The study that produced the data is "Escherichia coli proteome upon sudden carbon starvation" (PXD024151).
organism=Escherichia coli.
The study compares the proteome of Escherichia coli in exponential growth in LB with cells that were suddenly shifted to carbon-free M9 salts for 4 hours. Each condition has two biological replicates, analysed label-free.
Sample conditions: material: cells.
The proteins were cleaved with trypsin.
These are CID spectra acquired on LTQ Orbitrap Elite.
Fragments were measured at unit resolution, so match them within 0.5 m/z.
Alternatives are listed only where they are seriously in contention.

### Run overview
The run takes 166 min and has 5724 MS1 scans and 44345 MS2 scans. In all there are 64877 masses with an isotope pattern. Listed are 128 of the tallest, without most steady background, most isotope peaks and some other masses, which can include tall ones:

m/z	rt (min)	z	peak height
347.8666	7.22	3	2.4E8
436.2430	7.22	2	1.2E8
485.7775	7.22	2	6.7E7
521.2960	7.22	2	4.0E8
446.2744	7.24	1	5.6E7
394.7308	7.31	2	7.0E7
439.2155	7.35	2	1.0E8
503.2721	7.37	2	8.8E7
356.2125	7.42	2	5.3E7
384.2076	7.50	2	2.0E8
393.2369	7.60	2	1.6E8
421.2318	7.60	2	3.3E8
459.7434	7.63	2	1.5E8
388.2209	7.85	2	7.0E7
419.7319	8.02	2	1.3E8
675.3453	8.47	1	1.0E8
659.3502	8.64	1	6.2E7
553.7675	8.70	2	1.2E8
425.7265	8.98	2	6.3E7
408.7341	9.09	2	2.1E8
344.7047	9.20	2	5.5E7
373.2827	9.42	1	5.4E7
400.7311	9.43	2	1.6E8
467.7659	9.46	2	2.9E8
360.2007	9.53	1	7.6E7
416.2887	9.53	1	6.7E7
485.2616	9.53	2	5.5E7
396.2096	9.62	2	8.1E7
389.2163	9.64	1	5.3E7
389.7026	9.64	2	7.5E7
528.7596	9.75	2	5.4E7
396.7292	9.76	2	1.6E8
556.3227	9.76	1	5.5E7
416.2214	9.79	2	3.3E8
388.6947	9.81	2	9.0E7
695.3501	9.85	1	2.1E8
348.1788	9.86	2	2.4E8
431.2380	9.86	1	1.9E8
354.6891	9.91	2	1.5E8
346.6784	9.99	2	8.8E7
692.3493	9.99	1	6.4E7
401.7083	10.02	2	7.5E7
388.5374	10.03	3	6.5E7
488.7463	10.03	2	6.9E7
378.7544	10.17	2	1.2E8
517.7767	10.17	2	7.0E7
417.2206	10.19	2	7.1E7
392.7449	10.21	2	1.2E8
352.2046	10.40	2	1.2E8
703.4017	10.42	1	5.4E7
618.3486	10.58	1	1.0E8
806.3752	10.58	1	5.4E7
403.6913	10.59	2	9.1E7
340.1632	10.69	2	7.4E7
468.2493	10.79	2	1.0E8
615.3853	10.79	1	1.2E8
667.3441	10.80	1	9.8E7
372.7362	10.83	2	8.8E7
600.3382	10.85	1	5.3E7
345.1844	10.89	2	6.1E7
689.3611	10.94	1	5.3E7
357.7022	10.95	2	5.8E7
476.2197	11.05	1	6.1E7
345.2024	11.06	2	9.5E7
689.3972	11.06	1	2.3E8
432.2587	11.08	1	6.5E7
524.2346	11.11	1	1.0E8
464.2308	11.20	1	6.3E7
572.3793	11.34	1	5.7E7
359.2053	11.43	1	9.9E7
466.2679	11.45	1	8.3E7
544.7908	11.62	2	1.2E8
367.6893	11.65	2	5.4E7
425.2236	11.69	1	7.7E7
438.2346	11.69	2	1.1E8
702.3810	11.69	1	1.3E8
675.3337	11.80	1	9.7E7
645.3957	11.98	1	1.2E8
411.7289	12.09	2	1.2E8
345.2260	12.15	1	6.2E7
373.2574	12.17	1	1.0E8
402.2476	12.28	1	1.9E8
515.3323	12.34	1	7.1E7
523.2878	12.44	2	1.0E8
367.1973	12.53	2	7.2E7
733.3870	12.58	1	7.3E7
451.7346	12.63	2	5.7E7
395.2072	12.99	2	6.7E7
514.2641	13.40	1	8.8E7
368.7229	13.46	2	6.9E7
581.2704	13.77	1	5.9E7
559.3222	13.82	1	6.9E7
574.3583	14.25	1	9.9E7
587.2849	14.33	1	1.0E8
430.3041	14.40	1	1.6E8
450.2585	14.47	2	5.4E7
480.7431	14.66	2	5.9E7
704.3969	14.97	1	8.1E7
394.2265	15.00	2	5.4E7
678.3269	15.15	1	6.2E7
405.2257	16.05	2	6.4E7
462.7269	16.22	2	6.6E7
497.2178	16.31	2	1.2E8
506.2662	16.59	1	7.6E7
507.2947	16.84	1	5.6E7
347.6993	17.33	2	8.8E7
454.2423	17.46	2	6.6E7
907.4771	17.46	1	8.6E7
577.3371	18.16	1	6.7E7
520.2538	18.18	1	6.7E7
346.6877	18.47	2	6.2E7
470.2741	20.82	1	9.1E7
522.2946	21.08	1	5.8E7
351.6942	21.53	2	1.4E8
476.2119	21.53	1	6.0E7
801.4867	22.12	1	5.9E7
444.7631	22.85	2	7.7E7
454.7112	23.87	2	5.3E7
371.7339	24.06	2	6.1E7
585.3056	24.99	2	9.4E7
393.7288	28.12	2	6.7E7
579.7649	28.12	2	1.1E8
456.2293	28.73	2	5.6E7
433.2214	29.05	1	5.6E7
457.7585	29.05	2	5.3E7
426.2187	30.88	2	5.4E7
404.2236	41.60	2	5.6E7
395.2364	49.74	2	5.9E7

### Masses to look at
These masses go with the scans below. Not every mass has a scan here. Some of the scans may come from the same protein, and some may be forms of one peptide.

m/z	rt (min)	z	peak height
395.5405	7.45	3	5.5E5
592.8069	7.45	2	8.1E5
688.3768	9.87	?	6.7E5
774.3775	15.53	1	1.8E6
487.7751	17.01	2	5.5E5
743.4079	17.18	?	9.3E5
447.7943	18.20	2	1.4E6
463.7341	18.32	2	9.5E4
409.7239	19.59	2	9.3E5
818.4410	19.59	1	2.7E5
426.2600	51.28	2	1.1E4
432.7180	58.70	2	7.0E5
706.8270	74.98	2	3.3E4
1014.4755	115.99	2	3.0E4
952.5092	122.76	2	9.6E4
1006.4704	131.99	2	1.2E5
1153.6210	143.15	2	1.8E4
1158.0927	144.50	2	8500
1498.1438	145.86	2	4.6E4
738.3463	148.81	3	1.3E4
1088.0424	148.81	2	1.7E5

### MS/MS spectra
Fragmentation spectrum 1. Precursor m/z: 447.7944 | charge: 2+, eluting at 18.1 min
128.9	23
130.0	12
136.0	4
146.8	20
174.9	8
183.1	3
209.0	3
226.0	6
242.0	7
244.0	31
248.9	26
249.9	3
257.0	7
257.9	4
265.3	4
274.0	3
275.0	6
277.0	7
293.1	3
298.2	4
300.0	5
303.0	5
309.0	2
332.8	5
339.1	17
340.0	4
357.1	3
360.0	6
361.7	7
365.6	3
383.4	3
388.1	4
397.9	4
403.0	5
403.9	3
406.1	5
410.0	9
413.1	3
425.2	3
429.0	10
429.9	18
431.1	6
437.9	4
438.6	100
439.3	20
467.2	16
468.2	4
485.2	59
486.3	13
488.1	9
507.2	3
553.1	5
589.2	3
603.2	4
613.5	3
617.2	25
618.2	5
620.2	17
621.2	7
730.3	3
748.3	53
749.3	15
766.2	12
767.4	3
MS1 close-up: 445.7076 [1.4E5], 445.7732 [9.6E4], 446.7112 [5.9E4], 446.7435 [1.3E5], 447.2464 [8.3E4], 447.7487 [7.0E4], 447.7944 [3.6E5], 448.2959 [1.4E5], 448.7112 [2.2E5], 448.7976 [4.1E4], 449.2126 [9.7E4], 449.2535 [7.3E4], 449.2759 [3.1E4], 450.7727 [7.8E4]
Proposed peptides:
#1 (-17.03)-QGIKPLKK, probability 0.99
From: DNA polymerase I (polA, P00582)
Marked peaks:
mz,ion
438.6,parent-H2O(2+)
485.2,y4
748.3,b7
128.9,y1-H2O
146.8,y1
620.2,b6
467.2,y4-H2O
749.3,b7+i
486.3,y4+i
410.0,b4
621.2,b6+i
257.0,y2-H2O
275.0,y2
603.2,b6-NH3
388.1,y3
730.3,b7-H2O
507.2,b5

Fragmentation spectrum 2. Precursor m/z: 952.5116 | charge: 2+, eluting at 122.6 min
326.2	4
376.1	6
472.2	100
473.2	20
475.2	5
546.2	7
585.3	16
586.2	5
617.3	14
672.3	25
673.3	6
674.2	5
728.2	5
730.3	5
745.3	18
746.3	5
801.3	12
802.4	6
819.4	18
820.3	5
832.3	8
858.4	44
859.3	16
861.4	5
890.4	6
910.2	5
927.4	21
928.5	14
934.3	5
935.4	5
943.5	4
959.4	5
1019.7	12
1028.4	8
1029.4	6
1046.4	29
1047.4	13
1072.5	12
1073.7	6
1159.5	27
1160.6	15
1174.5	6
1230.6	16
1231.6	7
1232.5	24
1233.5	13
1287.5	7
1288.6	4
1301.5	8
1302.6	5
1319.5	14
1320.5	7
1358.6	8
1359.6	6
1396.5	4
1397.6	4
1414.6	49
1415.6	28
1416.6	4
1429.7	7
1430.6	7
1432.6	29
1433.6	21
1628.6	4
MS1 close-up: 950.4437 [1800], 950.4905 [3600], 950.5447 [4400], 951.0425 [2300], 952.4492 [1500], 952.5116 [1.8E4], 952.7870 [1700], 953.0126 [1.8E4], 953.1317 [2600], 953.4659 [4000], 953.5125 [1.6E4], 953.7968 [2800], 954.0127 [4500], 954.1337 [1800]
Proposed peptides:
#1 DLFVAQASLTGESLPVEK, probability 0.99
From: Magnesium-transporting ATPase, P-type 1 (mgtA, P0ABB9)
Marked peaks:
mz,ion
472.2,y4
1414.6,b14-H2O
858.4,y8
1432.6,b14
1046.4,b10
1159.5,y11
672.3,y6
1232.5,b12
927.4,b9-H2O
1433.6,b14+i
473.2,y4+i
745.3,b7
859.3,y8+i
585.3,y5
1230.6,y12
1160.6,y11+i
928.5,b9-H2O+i
1319.5,b13
1233.5,b12+i
1047.4,b10+i
801.3,y7
1072.5,y10
1028.4,b10-H2O
1358.6,y13
1301.5,b13-H2O
832.3,b8
1320.5,b13+i
546.2,b5
1429.7,y14
1430.6,y14+i
1231.6,y12+i
673.3,y6+i
1359.6,y13+i
802.4,y7+i
376.1,b3
1073.7,y10+i
728.2,b7-NH3
746.3,b7+i
959.4,y9
586.2,y5+i
475.2,b4
674.2,b6
943.5,parent-H2O(2+)
1628.6,b16

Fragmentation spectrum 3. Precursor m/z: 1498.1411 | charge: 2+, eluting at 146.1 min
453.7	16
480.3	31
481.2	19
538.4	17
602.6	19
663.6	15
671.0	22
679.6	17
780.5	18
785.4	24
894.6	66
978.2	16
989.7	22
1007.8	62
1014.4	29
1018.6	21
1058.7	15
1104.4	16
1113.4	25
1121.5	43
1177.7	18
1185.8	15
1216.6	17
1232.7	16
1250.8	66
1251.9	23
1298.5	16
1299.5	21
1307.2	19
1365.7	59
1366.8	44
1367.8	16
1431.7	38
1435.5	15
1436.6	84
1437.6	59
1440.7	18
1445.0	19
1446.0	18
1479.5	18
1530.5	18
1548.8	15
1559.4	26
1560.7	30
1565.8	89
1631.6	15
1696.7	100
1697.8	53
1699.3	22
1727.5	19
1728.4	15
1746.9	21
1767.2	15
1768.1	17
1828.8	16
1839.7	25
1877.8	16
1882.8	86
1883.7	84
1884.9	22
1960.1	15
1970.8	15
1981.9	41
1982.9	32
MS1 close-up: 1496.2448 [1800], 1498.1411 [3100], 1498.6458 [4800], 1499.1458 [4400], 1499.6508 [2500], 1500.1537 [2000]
Proposed peptides:
#1 GGPDGGDGGDGGDVWMEADENLNTLIDYR, probability 0.99
From: GTPase Obg (obg, Q8X9K7) (or a close relative)
Marked peaks:
mz,ion
1696.7,y14
1565.8,y13
1882.8,y15
1883.7,y15+i
1436.6,y12
1250.8,y10
894.6,y7
1007.8,y8
1437.6,y12+i
1365.7,y11
1697.8,y14+i
1366.8,y11+i
1121.5,y9
1981.9,y16
1982.9,y16+i
1014.4,b13
1559.4,b17
1113.4,b14
785.4,b10
1251.9,y10+i
1299.5,b15
1727.5,b19-H2O
780.5,y6
679.6,y5
538.4,b7-H2O
1232.7,y10-H2O
1970.8,b21-H2O
1728.4,b19-H2O+i
1548.8,y13-NH3

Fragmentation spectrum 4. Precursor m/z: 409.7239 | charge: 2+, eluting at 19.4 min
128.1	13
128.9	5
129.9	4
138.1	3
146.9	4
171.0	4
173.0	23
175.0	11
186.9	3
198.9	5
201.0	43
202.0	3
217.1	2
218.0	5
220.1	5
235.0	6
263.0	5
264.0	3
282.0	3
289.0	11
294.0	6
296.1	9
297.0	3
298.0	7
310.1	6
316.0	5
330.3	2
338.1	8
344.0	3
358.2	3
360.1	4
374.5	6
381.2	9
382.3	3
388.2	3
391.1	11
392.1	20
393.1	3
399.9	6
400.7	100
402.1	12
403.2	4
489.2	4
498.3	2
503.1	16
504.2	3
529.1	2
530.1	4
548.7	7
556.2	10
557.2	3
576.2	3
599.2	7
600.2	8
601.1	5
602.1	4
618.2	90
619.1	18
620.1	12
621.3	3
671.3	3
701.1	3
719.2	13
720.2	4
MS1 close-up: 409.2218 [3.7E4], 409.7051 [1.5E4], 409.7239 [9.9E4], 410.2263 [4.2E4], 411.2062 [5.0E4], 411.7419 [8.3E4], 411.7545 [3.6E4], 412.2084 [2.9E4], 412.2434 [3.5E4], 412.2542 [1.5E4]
Proposed peptides:
#1 VTDTLNR, probability 0.99
From: Magnesium-transporting ATPase, P-type 1 (mgtA, P0ABB9)
Marked peaks:
mz,ion
400.7,parent-H2O(2+)
618.2,y5
201.0,b2
173.0,a2
619.1,y5+i
503.1,y4
719.2,y6
402.1,y3
289.0,y2
175.0,y1
600.2,y5-H2O
298.0,b3-H2O
316.0,b3
530.1,b5
720.2,y6+i
403.2,y3+i
504.2,y4+i

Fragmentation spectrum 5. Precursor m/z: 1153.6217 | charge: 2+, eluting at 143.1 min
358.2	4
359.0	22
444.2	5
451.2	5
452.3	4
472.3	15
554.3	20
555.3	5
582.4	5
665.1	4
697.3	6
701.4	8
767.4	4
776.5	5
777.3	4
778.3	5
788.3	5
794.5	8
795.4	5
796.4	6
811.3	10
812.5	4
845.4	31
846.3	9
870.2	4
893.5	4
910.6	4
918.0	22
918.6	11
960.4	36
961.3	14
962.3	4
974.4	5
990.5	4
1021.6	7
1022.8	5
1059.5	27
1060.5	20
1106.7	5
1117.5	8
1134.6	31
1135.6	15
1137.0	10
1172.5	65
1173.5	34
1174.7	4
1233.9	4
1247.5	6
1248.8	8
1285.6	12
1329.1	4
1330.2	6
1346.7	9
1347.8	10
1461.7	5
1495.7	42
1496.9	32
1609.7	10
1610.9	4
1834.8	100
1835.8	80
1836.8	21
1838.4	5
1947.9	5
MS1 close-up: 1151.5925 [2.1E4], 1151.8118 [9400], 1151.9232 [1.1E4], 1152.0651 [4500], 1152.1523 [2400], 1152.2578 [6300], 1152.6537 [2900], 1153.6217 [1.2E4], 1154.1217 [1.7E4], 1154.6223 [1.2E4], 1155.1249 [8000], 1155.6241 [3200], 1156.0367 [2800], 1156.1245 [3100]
Proposed peptides:
#1 MVQIPQNPLILVDGSSYLYR, probability 0.99
From: DNA polymerase I (polA, P00582)
Marked peaks:
mz,ion
1834.8,y16
1835.8,y16+i
1172.5,y10
1495.7,y13
960.4,y8
1173.5,y10+i
845.4,y7
1134.6,b10
1059.5,y9
918.0,y16(2+)
359.0,b3
1060.5,y9+i
1135.6,b10+i
472.3,b4
961.3,y8+i
1285.6,y11
811.3,b7
1609.7,y14
846.3,y7+i
1346.7,b12
1117.5,b10-NH3
701.4,y5
794.5,b7-NH3
1021.6,b9
796.4,y14-H2O(2+)
1247.5,b11
697.3,b6
451.2,y3
1022.8,b9+i
1461.7,b13
1947.9,y17
788.3,y6
974.4,y17(2+)
1106.7,a10
444.2,a4
1610.9,y14+i

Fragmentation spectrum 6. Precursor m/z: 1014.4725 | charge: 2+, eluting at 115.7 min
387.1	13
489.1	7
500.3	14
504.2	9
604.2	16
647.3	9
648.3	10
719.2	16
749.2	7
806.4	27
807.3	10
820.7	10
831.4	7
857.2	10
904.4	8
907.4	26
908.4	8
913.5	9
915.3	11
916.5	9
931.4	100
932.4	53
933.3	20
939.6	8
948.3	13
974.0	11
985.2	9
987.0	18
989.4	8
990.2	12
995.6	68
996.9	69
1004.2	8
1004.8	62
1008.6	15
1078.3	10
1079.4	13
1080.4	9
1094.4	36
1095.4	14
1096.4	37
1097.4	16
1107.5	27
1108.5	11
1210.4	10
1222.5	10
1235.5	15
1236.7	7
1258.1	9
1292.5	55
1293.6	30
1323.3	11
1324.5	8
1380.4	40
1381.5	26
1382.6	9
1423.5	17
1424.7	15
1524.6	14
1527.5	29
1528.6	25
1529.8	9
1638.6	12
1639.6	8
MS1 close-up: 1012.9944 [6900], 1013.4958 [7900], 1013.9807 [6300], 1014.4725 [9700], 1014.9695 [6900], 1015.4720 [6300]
Proposed peptides:
#1 NM(+15.99)QNTMGQVTTSAEQMLK, probability 0.98
From: ATP-dependent lipid A-core flippase (msbA, P60753)
Marked peaks:
mz,ion
1292.5,y12
1380.4,b13
1293.6,y12+i
806.4,y7
1107.5,y10
907.4,y8
1381.5,b13+i
1423.5,y13
719.2,y6 or b6-NH3
1424.7,y13+i
1235.5,y11
1008.6,y9
1524.6,y14
1638.6,y15
1108.5,y10+i
1222.5,b11
807.3,y7+i
648.3,y5
504.2,b4
904.4,b8-NH3
1639.6,y15+i
908.4,y8+i
1236.7,y11+i

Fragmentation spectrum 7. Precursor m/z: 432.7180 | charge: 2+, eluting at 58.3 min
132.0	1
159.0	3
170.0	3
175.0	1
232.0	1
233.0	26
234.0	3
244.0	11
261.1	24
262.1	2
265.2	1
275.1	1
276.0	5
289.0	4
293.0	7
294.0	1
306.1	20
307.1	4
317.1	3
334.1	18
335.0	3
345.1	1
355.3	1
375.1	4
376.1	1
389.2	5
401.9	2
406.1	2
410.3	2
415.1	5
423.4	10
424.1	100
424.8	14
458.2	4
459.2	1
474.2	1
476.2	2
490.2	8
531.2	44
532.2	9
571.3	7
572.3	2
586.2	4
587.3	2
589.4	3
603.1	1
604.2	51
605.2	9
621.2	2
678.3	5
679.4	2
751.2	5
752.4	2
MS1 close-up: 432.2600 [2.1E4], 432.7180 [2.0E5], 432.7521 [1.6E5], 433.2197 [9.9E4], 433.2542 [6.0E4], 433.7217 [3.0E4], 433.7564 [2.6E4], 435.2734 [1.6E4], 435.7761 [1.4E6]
Proposed peptides:
#1 EQMSKNK, probability 0.45
#2 WFGTEPK, probability 0.10
#3 LM(+15.99)SDLNR, probability 0.05
Marked peaks (top candidate):
mz,ion
424.1,parent-H2O(2+)
604.2,b5
261.1,y2
244.0,y2-NH3
605.2,b5+i
586.2,b5-H2O
589.4,y5-H2O

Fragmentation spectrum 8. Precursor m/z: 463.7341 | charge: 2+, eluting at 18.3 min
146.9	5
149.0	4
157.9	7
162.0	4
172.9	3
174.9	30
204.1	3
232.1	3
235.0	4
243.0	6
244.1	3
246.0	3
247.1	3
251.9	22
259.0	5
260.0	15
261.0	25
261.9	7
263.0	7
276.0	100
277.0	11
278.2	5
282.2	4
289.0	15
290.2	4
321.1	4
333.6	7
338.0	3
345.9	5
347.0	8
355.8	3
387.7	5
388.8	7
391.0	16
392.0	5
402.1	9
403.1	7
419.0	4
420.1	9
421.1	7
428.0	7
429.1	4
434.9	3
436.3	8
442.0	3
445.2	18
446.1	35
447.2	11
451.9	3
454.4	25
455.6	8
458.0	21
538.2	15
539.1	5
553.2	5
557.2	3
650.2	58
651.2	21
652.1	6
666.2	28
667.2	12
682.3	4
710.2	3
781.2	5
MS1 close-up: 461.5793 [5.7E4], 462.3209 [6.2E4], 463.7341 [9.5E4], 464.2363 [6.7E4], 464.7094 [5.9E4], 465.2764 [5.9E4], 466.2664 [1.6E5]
Proposed peptides:
#1 MQKFDTR as its M+1 isotope, probability 0.95
From: Glycine--tRNA ligase alpha subunit (glyQ, P00960)
Marked peaks:
mz,ion
276.0,y2
650.2,b5
174.9,y1
666.2,y5
454.4,parent-H2O(2+)
651.2,b5+i
391.0,y3
538.2,y4
260.0,b2
667.2,y5+i
243.0,b2-NH3
392.0,y3+i
539.1,y4+i

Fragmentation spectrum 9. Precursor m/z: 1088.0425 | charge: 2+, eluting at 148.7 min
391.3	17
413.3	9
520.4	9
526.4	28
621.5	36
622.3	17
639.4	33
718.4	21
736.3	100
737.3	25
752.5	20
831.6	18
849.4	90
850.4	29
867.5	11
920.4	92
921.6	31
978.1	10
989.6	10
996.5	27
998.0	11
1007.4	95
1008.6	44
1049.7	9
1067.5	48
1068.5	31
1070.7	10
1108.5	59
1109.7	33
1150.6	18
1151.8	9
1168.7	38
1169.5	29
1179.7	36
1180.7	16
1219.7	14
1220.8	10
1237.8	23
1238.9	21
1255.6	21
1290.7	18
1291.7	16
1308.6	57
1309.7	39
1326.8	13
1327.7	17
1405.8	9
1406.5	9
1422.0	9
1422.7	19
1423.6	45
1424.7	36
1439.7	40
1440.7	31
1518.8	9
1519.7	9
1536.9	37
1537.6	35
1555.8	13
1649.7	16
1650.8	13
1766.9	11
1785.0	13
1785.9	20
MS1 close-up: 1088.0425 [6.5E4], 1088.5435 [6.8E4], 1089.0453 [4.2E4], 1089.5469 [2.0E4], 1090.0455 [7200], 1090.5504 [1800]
Proposed peptides:
#1 DSPILILDEATSALDTESER, probability 0.99
From: ATP-dependent lipid A-core flippase (msbA, P60753)
Marked peaks:
mz,ion
736.3,y6
1007.4,y9
920.4,y8
849.4,y7
1108.5,y10
1308.6,y12
1067.5,b10
1423.6,y13
1008.6,y9+i
1439.7,b14
1309.7,y12+i
1168.7,b11
1536.9,y14
1179.7,y11
1424.7,y13+i
1109.7,y10+i
639.4,b6
1440.7,b14+i
921.6,y8+i
1068.5,b10+i
1169.5,b11+i
850.4,y7+i
526.4,b5
996.5,b9
737.3,y6+i
1255.6,b12
752.5,b7
1150.6,b11-H2O
1290.7,y12-H2O
391.3,y3
1291.7,y12-H2O+i
1649.7,y15
1180.7,y11+i
1650.8,y15+i
1326.8,b13
1785.0,b17
1766.9,b17-H2O
867.5,b8
978.1,y18-H2O(2+)
1519.7,y14-NH3
1151.8,b11-H2O+i
520.4,y4
413.3,b4

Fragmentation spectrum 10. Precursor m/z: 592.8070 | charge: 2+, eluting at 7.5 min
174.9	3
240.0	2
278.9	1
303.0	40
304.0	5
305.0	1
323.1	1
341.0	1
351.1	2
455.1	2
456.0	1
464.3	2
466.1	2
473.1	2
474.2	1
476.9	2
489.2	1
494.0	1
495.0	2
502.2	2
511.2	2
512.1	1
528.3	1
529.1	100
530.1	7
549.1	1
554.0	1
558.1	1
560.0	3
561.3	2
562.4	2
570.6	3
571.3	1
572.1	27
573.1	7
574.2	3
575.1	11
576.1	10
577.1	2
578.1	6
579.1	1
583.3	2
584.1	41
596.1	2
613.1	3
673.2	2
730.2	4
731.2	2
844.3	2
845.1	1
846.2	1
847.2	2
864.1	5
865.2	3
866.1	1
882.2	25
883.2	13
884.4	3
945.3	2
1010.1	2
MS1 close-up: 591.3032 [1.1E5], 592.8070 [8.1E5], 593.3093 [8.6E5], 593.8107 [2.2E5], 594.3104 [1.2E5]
Proposed peptides:
#1 (-17.03)-QKTNGTPGDKR, probability 0.99
From: GTPase Obg (obg, Q8X9K7) (or a close relative)
Marked peaks:
mz,ion
584.1,parent-H2O(2+)
303.0,y2
572.1,y5
882.2,b9
883.2,b9+i
573.1,y5+i
864.1,b9-H2O
730.2,y7
174.9,y1
613.1,b6
240.0,b2
455.1,b4
473.1,y9(2+)
731.2,y7+i

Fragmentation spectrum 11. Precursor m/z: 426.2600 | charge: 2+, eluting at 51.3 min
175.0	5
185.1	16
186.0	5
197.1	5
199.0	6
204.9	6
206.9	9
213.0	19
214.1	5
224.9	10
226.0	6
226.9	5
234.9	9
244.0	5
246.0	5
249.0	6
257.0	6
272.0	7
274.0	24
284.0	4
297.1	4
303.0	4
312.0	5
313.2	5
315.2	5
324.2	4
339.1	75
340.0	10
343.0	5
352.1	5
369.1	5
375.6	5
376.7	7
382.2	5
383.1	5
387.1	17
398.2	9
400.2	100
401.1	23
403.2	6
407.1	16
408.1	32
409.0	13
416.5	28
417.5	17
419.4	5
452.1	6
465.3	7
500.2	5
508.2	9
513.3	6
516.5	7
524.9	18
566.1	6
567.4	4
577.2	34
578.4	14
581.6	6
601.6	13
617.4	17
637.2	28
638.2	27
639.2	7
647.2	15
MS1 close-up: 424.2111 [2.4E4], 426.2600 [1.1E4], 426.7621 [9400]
Proposed peptides:
#1 (-17.03)-QLNIPRK, probability 0.80
From: DNA polymerase I (polA, P00582), if the peptide is right
Marked peaks:
mz,ion
400.2,y3
339.1,b3
401.1,y3+i
224.9,b2
206.9,b2-H2O
513.3,y4
452.1,b4
382.2,y3-H2O
197.1,a2
303.0,y2

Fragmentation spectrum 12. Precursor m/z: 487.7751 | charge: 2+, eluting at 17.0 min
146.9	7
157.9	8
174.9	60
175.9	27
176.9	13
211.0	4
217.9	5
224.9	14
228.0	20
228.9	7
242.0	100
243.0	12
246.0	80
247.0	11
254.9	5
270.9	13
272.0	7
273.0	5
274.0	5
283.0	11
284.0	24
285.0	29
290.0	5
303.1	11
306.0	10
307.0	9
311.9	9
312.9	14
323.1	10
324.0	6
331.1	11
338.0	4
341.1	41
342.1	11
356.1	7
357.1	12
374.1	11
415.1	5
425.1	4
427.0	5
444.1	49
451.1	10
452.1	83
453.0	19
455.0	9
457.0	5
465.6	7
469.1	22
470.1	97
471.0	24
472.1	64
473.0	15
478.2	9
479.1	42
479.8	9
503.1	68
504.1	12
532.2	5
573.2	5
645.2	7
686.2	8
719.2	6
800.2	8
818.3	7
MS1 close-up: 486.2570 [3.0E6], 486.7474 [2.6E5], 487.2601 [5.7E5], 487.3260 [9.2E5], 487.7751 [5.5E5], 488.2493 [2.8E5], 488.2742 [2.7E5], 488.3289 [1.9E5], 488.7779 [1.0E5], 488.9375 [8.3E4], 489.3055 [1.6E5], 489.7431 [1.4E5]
Compared with scan 4, this peptide measures about 156.10 Da heavier. Recurring here: scan 4's y1, y4 and y6. Shifted by that mass: scan 4's b2 to 357.1 (b3 here), b3 to 472.1 (b4 here), b5 to 686.2 (b6 here).
Proposed peptides:
#1 RVTDTLNR, probability 0.99
From: Magnesium-transporting ATPase, P-type 1 (mgtA, P0ABB9)
Marked peaks:
mz,ion
503.1,y4
472.1,b4
174.9,y1
479.1,parent-H2O(2+)
228.0,a2
473.0,b4+i
270.9,y2-H2O
504.1,y4+i
357.1,b3
455.0,b4-NH3
157.9,y1-NH3
686.2,b6
818.3,y7
719.2,y6
573.2,b5

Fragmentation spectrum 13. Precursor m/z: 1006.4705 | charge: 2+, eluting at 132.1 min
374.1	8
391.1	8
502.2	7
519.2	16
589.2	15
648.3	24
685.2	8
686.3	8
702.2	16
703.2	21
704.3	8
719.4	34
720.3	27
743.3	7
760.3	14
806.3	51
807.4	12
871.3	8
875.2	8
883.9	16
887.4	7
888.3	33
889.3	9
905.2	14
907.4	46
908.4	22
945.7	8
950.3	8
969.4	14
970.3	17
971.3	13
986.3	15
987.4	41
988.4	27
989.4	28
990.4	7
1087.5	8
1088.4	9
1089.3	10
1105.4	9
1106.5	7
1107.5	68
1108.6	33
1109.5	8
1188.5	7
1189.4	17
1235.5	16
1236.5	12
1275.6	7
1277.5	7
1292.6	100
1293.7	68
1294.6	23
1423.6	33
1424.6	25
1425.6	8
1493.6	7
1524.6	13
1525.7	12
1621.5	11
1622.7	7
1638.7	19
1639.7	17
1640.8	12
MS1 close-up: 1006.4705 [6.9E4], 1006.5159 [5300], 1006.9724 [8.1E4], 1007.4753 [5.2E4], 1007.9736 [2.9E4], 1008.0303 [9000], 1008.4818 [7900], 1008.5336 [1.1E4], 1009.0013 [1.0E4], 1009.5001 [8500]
Relative to scan 6, the neutral mass is about 16.00 Da lighter. The peaks in common include scan 6's y7, y8, y10, y11, y12, y13, y14 and y15.
Proposed peptides:
#1 NMQNTMGQVTTSAEQMLK, probability 0.99
From: ATP-dependent lipid A-core flippase (msbA, P60753)
Marked peaks:
mz,ion
1292.6,y12
1293.7,y12+i
1107.5,y10
806.3,y7
907.4,y8
987.4,b9-NH3
719.4,y6
1423.6,y13
888.3,b8-NH3
1108.6,y10+i
988.4,b9-NH3+i
1424.6,y13+i
648.3,y5
908.4,y8+i
703.2,b6-NH3
1638.7,y15
1189.4,b11-NH3
1639.7,y15+i
1235.5,y11
883.9,y16(2+)
702.2,b6-H2O
519.2,y4
589.2,b5
986.3,b9-H2O
905.2,b8
760.3,b7-NH3
1524.6,y14
807.4,y7+i
1236.5,y11+i
1525.7,y14+i
1105.4,b10
1088.4,b10-NH3
889.3,b8-NH3+i
1087.5,b10-H2O
391.1,y3
704.3,b6-NH3+i
887.4,b8-H2O
1106.5,b10+i
1188.5,b11-H2O
502.2,y4-NH3
1493.6,b14

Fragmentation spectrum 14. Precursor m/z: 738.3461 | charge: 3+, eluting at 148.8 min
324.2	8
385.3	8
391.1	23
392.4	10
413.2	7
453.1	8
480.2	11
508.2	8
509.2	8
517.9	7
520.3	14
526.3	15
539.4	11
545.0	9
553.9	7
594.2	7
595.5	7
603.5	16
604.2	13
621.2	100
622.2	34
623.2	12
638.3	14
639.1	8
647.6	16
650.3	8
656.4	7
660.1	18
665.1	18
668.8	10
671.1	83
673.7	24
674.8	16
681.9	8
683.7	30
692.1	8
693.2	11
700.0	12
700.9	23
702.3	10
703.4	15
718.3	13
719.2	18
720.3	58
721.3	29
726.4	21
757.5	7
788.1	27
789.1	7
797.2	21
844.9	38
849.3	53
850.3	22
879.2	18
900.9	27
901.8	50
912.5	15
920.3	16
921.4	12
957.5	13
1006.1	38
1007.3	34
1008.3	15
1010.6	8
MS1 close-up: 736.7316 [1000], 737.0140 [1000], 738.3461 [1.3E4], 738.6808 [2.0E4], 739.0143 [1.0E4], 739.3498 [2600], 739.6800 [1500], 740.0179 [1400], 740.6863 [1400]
Against scan 9, the neutral mass is about 37.95 Da heavier. Shared peaks include that scan's b4, b5, y3, y7 and y8.
Proposed peptides:
#1 DSPILILDEATSALDTESER, carrying a calcium ion in place of two protons (+37.947 Da) at an undetermined site, probability 0.90
From: ATP-dependent lipid A-core flippase (msbA, P60753)
Marked peaks:
mz,ion
621.2,y5
849.3,y7
844.9,y15(2+)
1006.1,y18(2+)
622.2,y5+i
900.9,y16(2+)
673.7,y12(2+) or b13-H2O(2+)
391.1,y3
850.3,y7+i
719.2,y6-NH3
920.3,y8
526.3,b5
638.3,b12-H2O(2+)
957.5,y17(2+)
508.2,b5-H2O
413.2,b4

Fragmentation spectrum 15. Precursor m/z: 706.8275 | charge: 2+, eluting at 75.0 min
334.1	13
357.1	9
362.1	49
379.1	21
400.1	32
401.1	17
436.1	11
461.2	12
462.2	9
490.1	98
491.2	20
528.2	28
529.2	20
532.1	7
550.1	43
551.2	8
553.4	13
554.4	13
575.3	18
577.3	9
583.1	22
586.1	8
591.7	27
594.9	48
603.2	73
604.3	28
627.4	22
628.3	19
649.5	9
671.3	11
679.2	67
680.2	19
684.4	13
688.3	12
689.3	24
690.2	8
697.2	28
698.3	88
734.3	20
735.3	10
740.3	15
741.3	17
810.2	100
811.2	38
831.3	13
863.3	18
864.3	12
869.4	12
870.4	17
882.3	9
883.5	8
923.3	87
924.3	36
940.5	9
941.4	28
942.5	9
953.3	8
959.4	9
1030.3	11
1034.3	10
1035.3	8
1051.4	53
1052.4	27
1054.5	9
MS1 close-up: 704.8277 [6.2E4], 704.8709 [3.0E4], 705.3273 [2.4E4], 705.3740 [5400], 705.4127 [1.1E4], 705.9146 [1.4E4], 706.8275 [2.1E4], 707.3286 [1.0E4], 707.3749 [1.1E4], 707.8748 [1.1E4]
Proposed peptides:
#1 (-17.03)-QIHQLMENC(+57.02)TR, probability 0.99
From: DNA polymerase I (polA, P00582)
Marked peaks:
mz,ion
810.2,y6
490.1,b4
698.3,parent-H2O(2+)
923.3,y7
603.2,b5
679.2,y5
1051.4,y8
362.1,b3
594.9,y9(2+)
550.1,y4
811.2,y6+i
924.3,y7+i
604.3,b5+i
1052.4,y8+i
491.2,b4+i
734.3,b6
680.2,y5+i
863.3,b7
575.3,a5
334.1,a3
864.3,b7+i
436.1,y3
1034.3,y8-NH3
735.3,b6+i
959.4,b8-H2O
1035.3,y8-NH3+i
551.2,y4+i
532.1,y4-H2O

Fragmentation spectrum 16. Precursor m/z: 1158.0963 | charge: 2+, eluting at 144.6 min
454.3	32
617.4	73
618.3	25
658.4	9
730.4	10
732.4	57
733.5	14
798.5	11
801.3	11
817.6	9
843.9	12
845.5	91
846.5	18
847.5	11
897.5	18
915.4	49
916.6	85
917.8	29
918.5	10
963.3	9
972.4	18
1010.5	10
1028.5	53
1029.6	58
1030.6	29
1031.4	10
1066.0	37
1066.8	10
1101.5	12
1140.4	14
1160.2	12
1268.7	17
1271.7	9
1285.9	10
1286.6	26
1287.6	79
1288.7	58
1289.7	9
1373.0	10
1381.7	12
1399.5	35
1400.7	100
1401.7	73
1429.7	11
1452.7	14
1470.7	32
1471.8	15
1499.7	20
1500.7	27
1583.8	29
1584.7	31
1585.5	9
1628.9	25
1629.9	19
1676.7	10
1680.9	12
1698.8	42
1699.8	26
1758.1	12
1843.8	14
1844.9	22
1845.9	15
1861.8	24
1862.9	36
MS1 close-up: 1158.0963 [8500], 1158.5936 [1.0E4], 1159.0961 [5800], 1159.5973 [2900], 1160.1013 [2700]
Proposed peptides:
#1 GGAPSTSEEVLEELALDYPLPK, probability 0.99
From: DNA polymerase I (polA, P00582)
Marked peaks:
mz,ion
1400.7,y12
845.5,y7
916.6,y8
1287.6,y11
617.4,y5
1401.7,y12+i
1288.7,y11+i
1029.6,y9
732.4,y6
1028.5,b11
915.4,b10
1698.8,b17
1066.0,y19(2+)
454.3,y4
1470.7,b15
1584.7,b16+i
1583.8,b16
917.8,y8+i
1030.6,y9+i
1286.6,b13
1699.8,b17+i
618.3,y5+i
1628.9,y14
1861.8,b18
1844.9,y16
1499.7,y13
1629.9,y14+i
846.5,y7+i
897.5,b10-H2O
1845.9,y16+i
1471.8,b15+i
1452.7,b15-H2O
733.5,y6+i
1843.8,b18-H2O
1381.7,b14-H2O
1101.5,y20(2+)
1680.9,b17-H2O
1758.1,y15
798.5,b9-H2O
1010.5,b11-H2O

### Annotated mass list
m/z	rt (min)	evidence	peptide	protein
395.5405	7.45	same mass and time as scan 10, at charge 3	(-17.03)-QKTNGTPGDKR	obg (or a close relative)
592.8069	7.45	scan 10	(-17.03)-QKTNGTPGDKR	obg (or a close relative)
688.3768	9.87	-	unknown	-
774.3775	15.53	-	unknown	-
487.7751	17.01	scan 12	RVTDTLNR	mgtA
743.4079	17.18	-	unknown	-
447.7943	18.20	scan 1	(-17.03)-QGIKPLKK	polA
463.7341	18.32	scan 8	MQKFDTR as its M+1 isotope	glyQ
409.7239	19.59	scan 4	VTDTLNR	mgtA
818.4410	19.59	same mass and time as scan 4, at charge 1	VTDTLNR	mgtA
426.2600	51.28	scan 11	(-17.03)-QLNIPRK (uncertain)	polA, if the peptide is right
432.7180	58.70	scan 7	EQMSKNK (only a guess)	-
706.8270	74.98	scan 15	(-17.03)-QIHQLMENC(+57.02)TR	polA
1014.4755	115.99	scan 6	NM(+15.99)QNTMGQVTTSAEQMLK	msbA
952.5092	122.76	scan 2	DLFVAQASLTGESLPVEK	mgtA
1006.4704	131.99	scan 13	NMQNTMGQVTTSAEQMLK	msbA
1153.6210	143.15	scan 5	MVQIPQNPLILVDGSSYLYR	polA
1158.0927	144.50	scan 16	GGAPSTSEEVLEELALDYPLPK	polA
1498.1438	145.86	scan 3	GGPDGGDGGDGGDVWMEADENLNTLIDYR	obg (or a close relative)
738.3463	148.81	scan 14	DSPILILDEATSALDTESER with a calcium ion in place of two protons (+37.947 Da); the site is not settled	msbA
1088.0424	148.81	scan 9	DSPILILDEATSALDTESER	msbA

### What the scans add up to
- Scans 1, 5, 15 and 16: 4 peptides of DNA polymerase I (polA, P00582). These scans cover residues 1-20, 594-601, 604-625 and 899-909 of its 928 residues. Scan 11 may belong here too.
- Scans 2, 4 and 12: 3 peptides of Magnesium-transporting ATPase, P-type 1 (mgtA, P0ABB9). These scans cover residues 204-221 and 500-507 of its 898 residues.
- Scans 3 and 10: 2 peptides of GTPase Obg (obg, Q8X9K7). These scans cover residues 32-60 and 140-150 of its 390 residues. Each could also come from a close relative.
- Scans 6, 9, 13 and 14: 2 peptides of ATP-dependent lipid A-core flippase (msbA, P60753). These scans cover residues 195-212 and 498-517 of its 582 residues.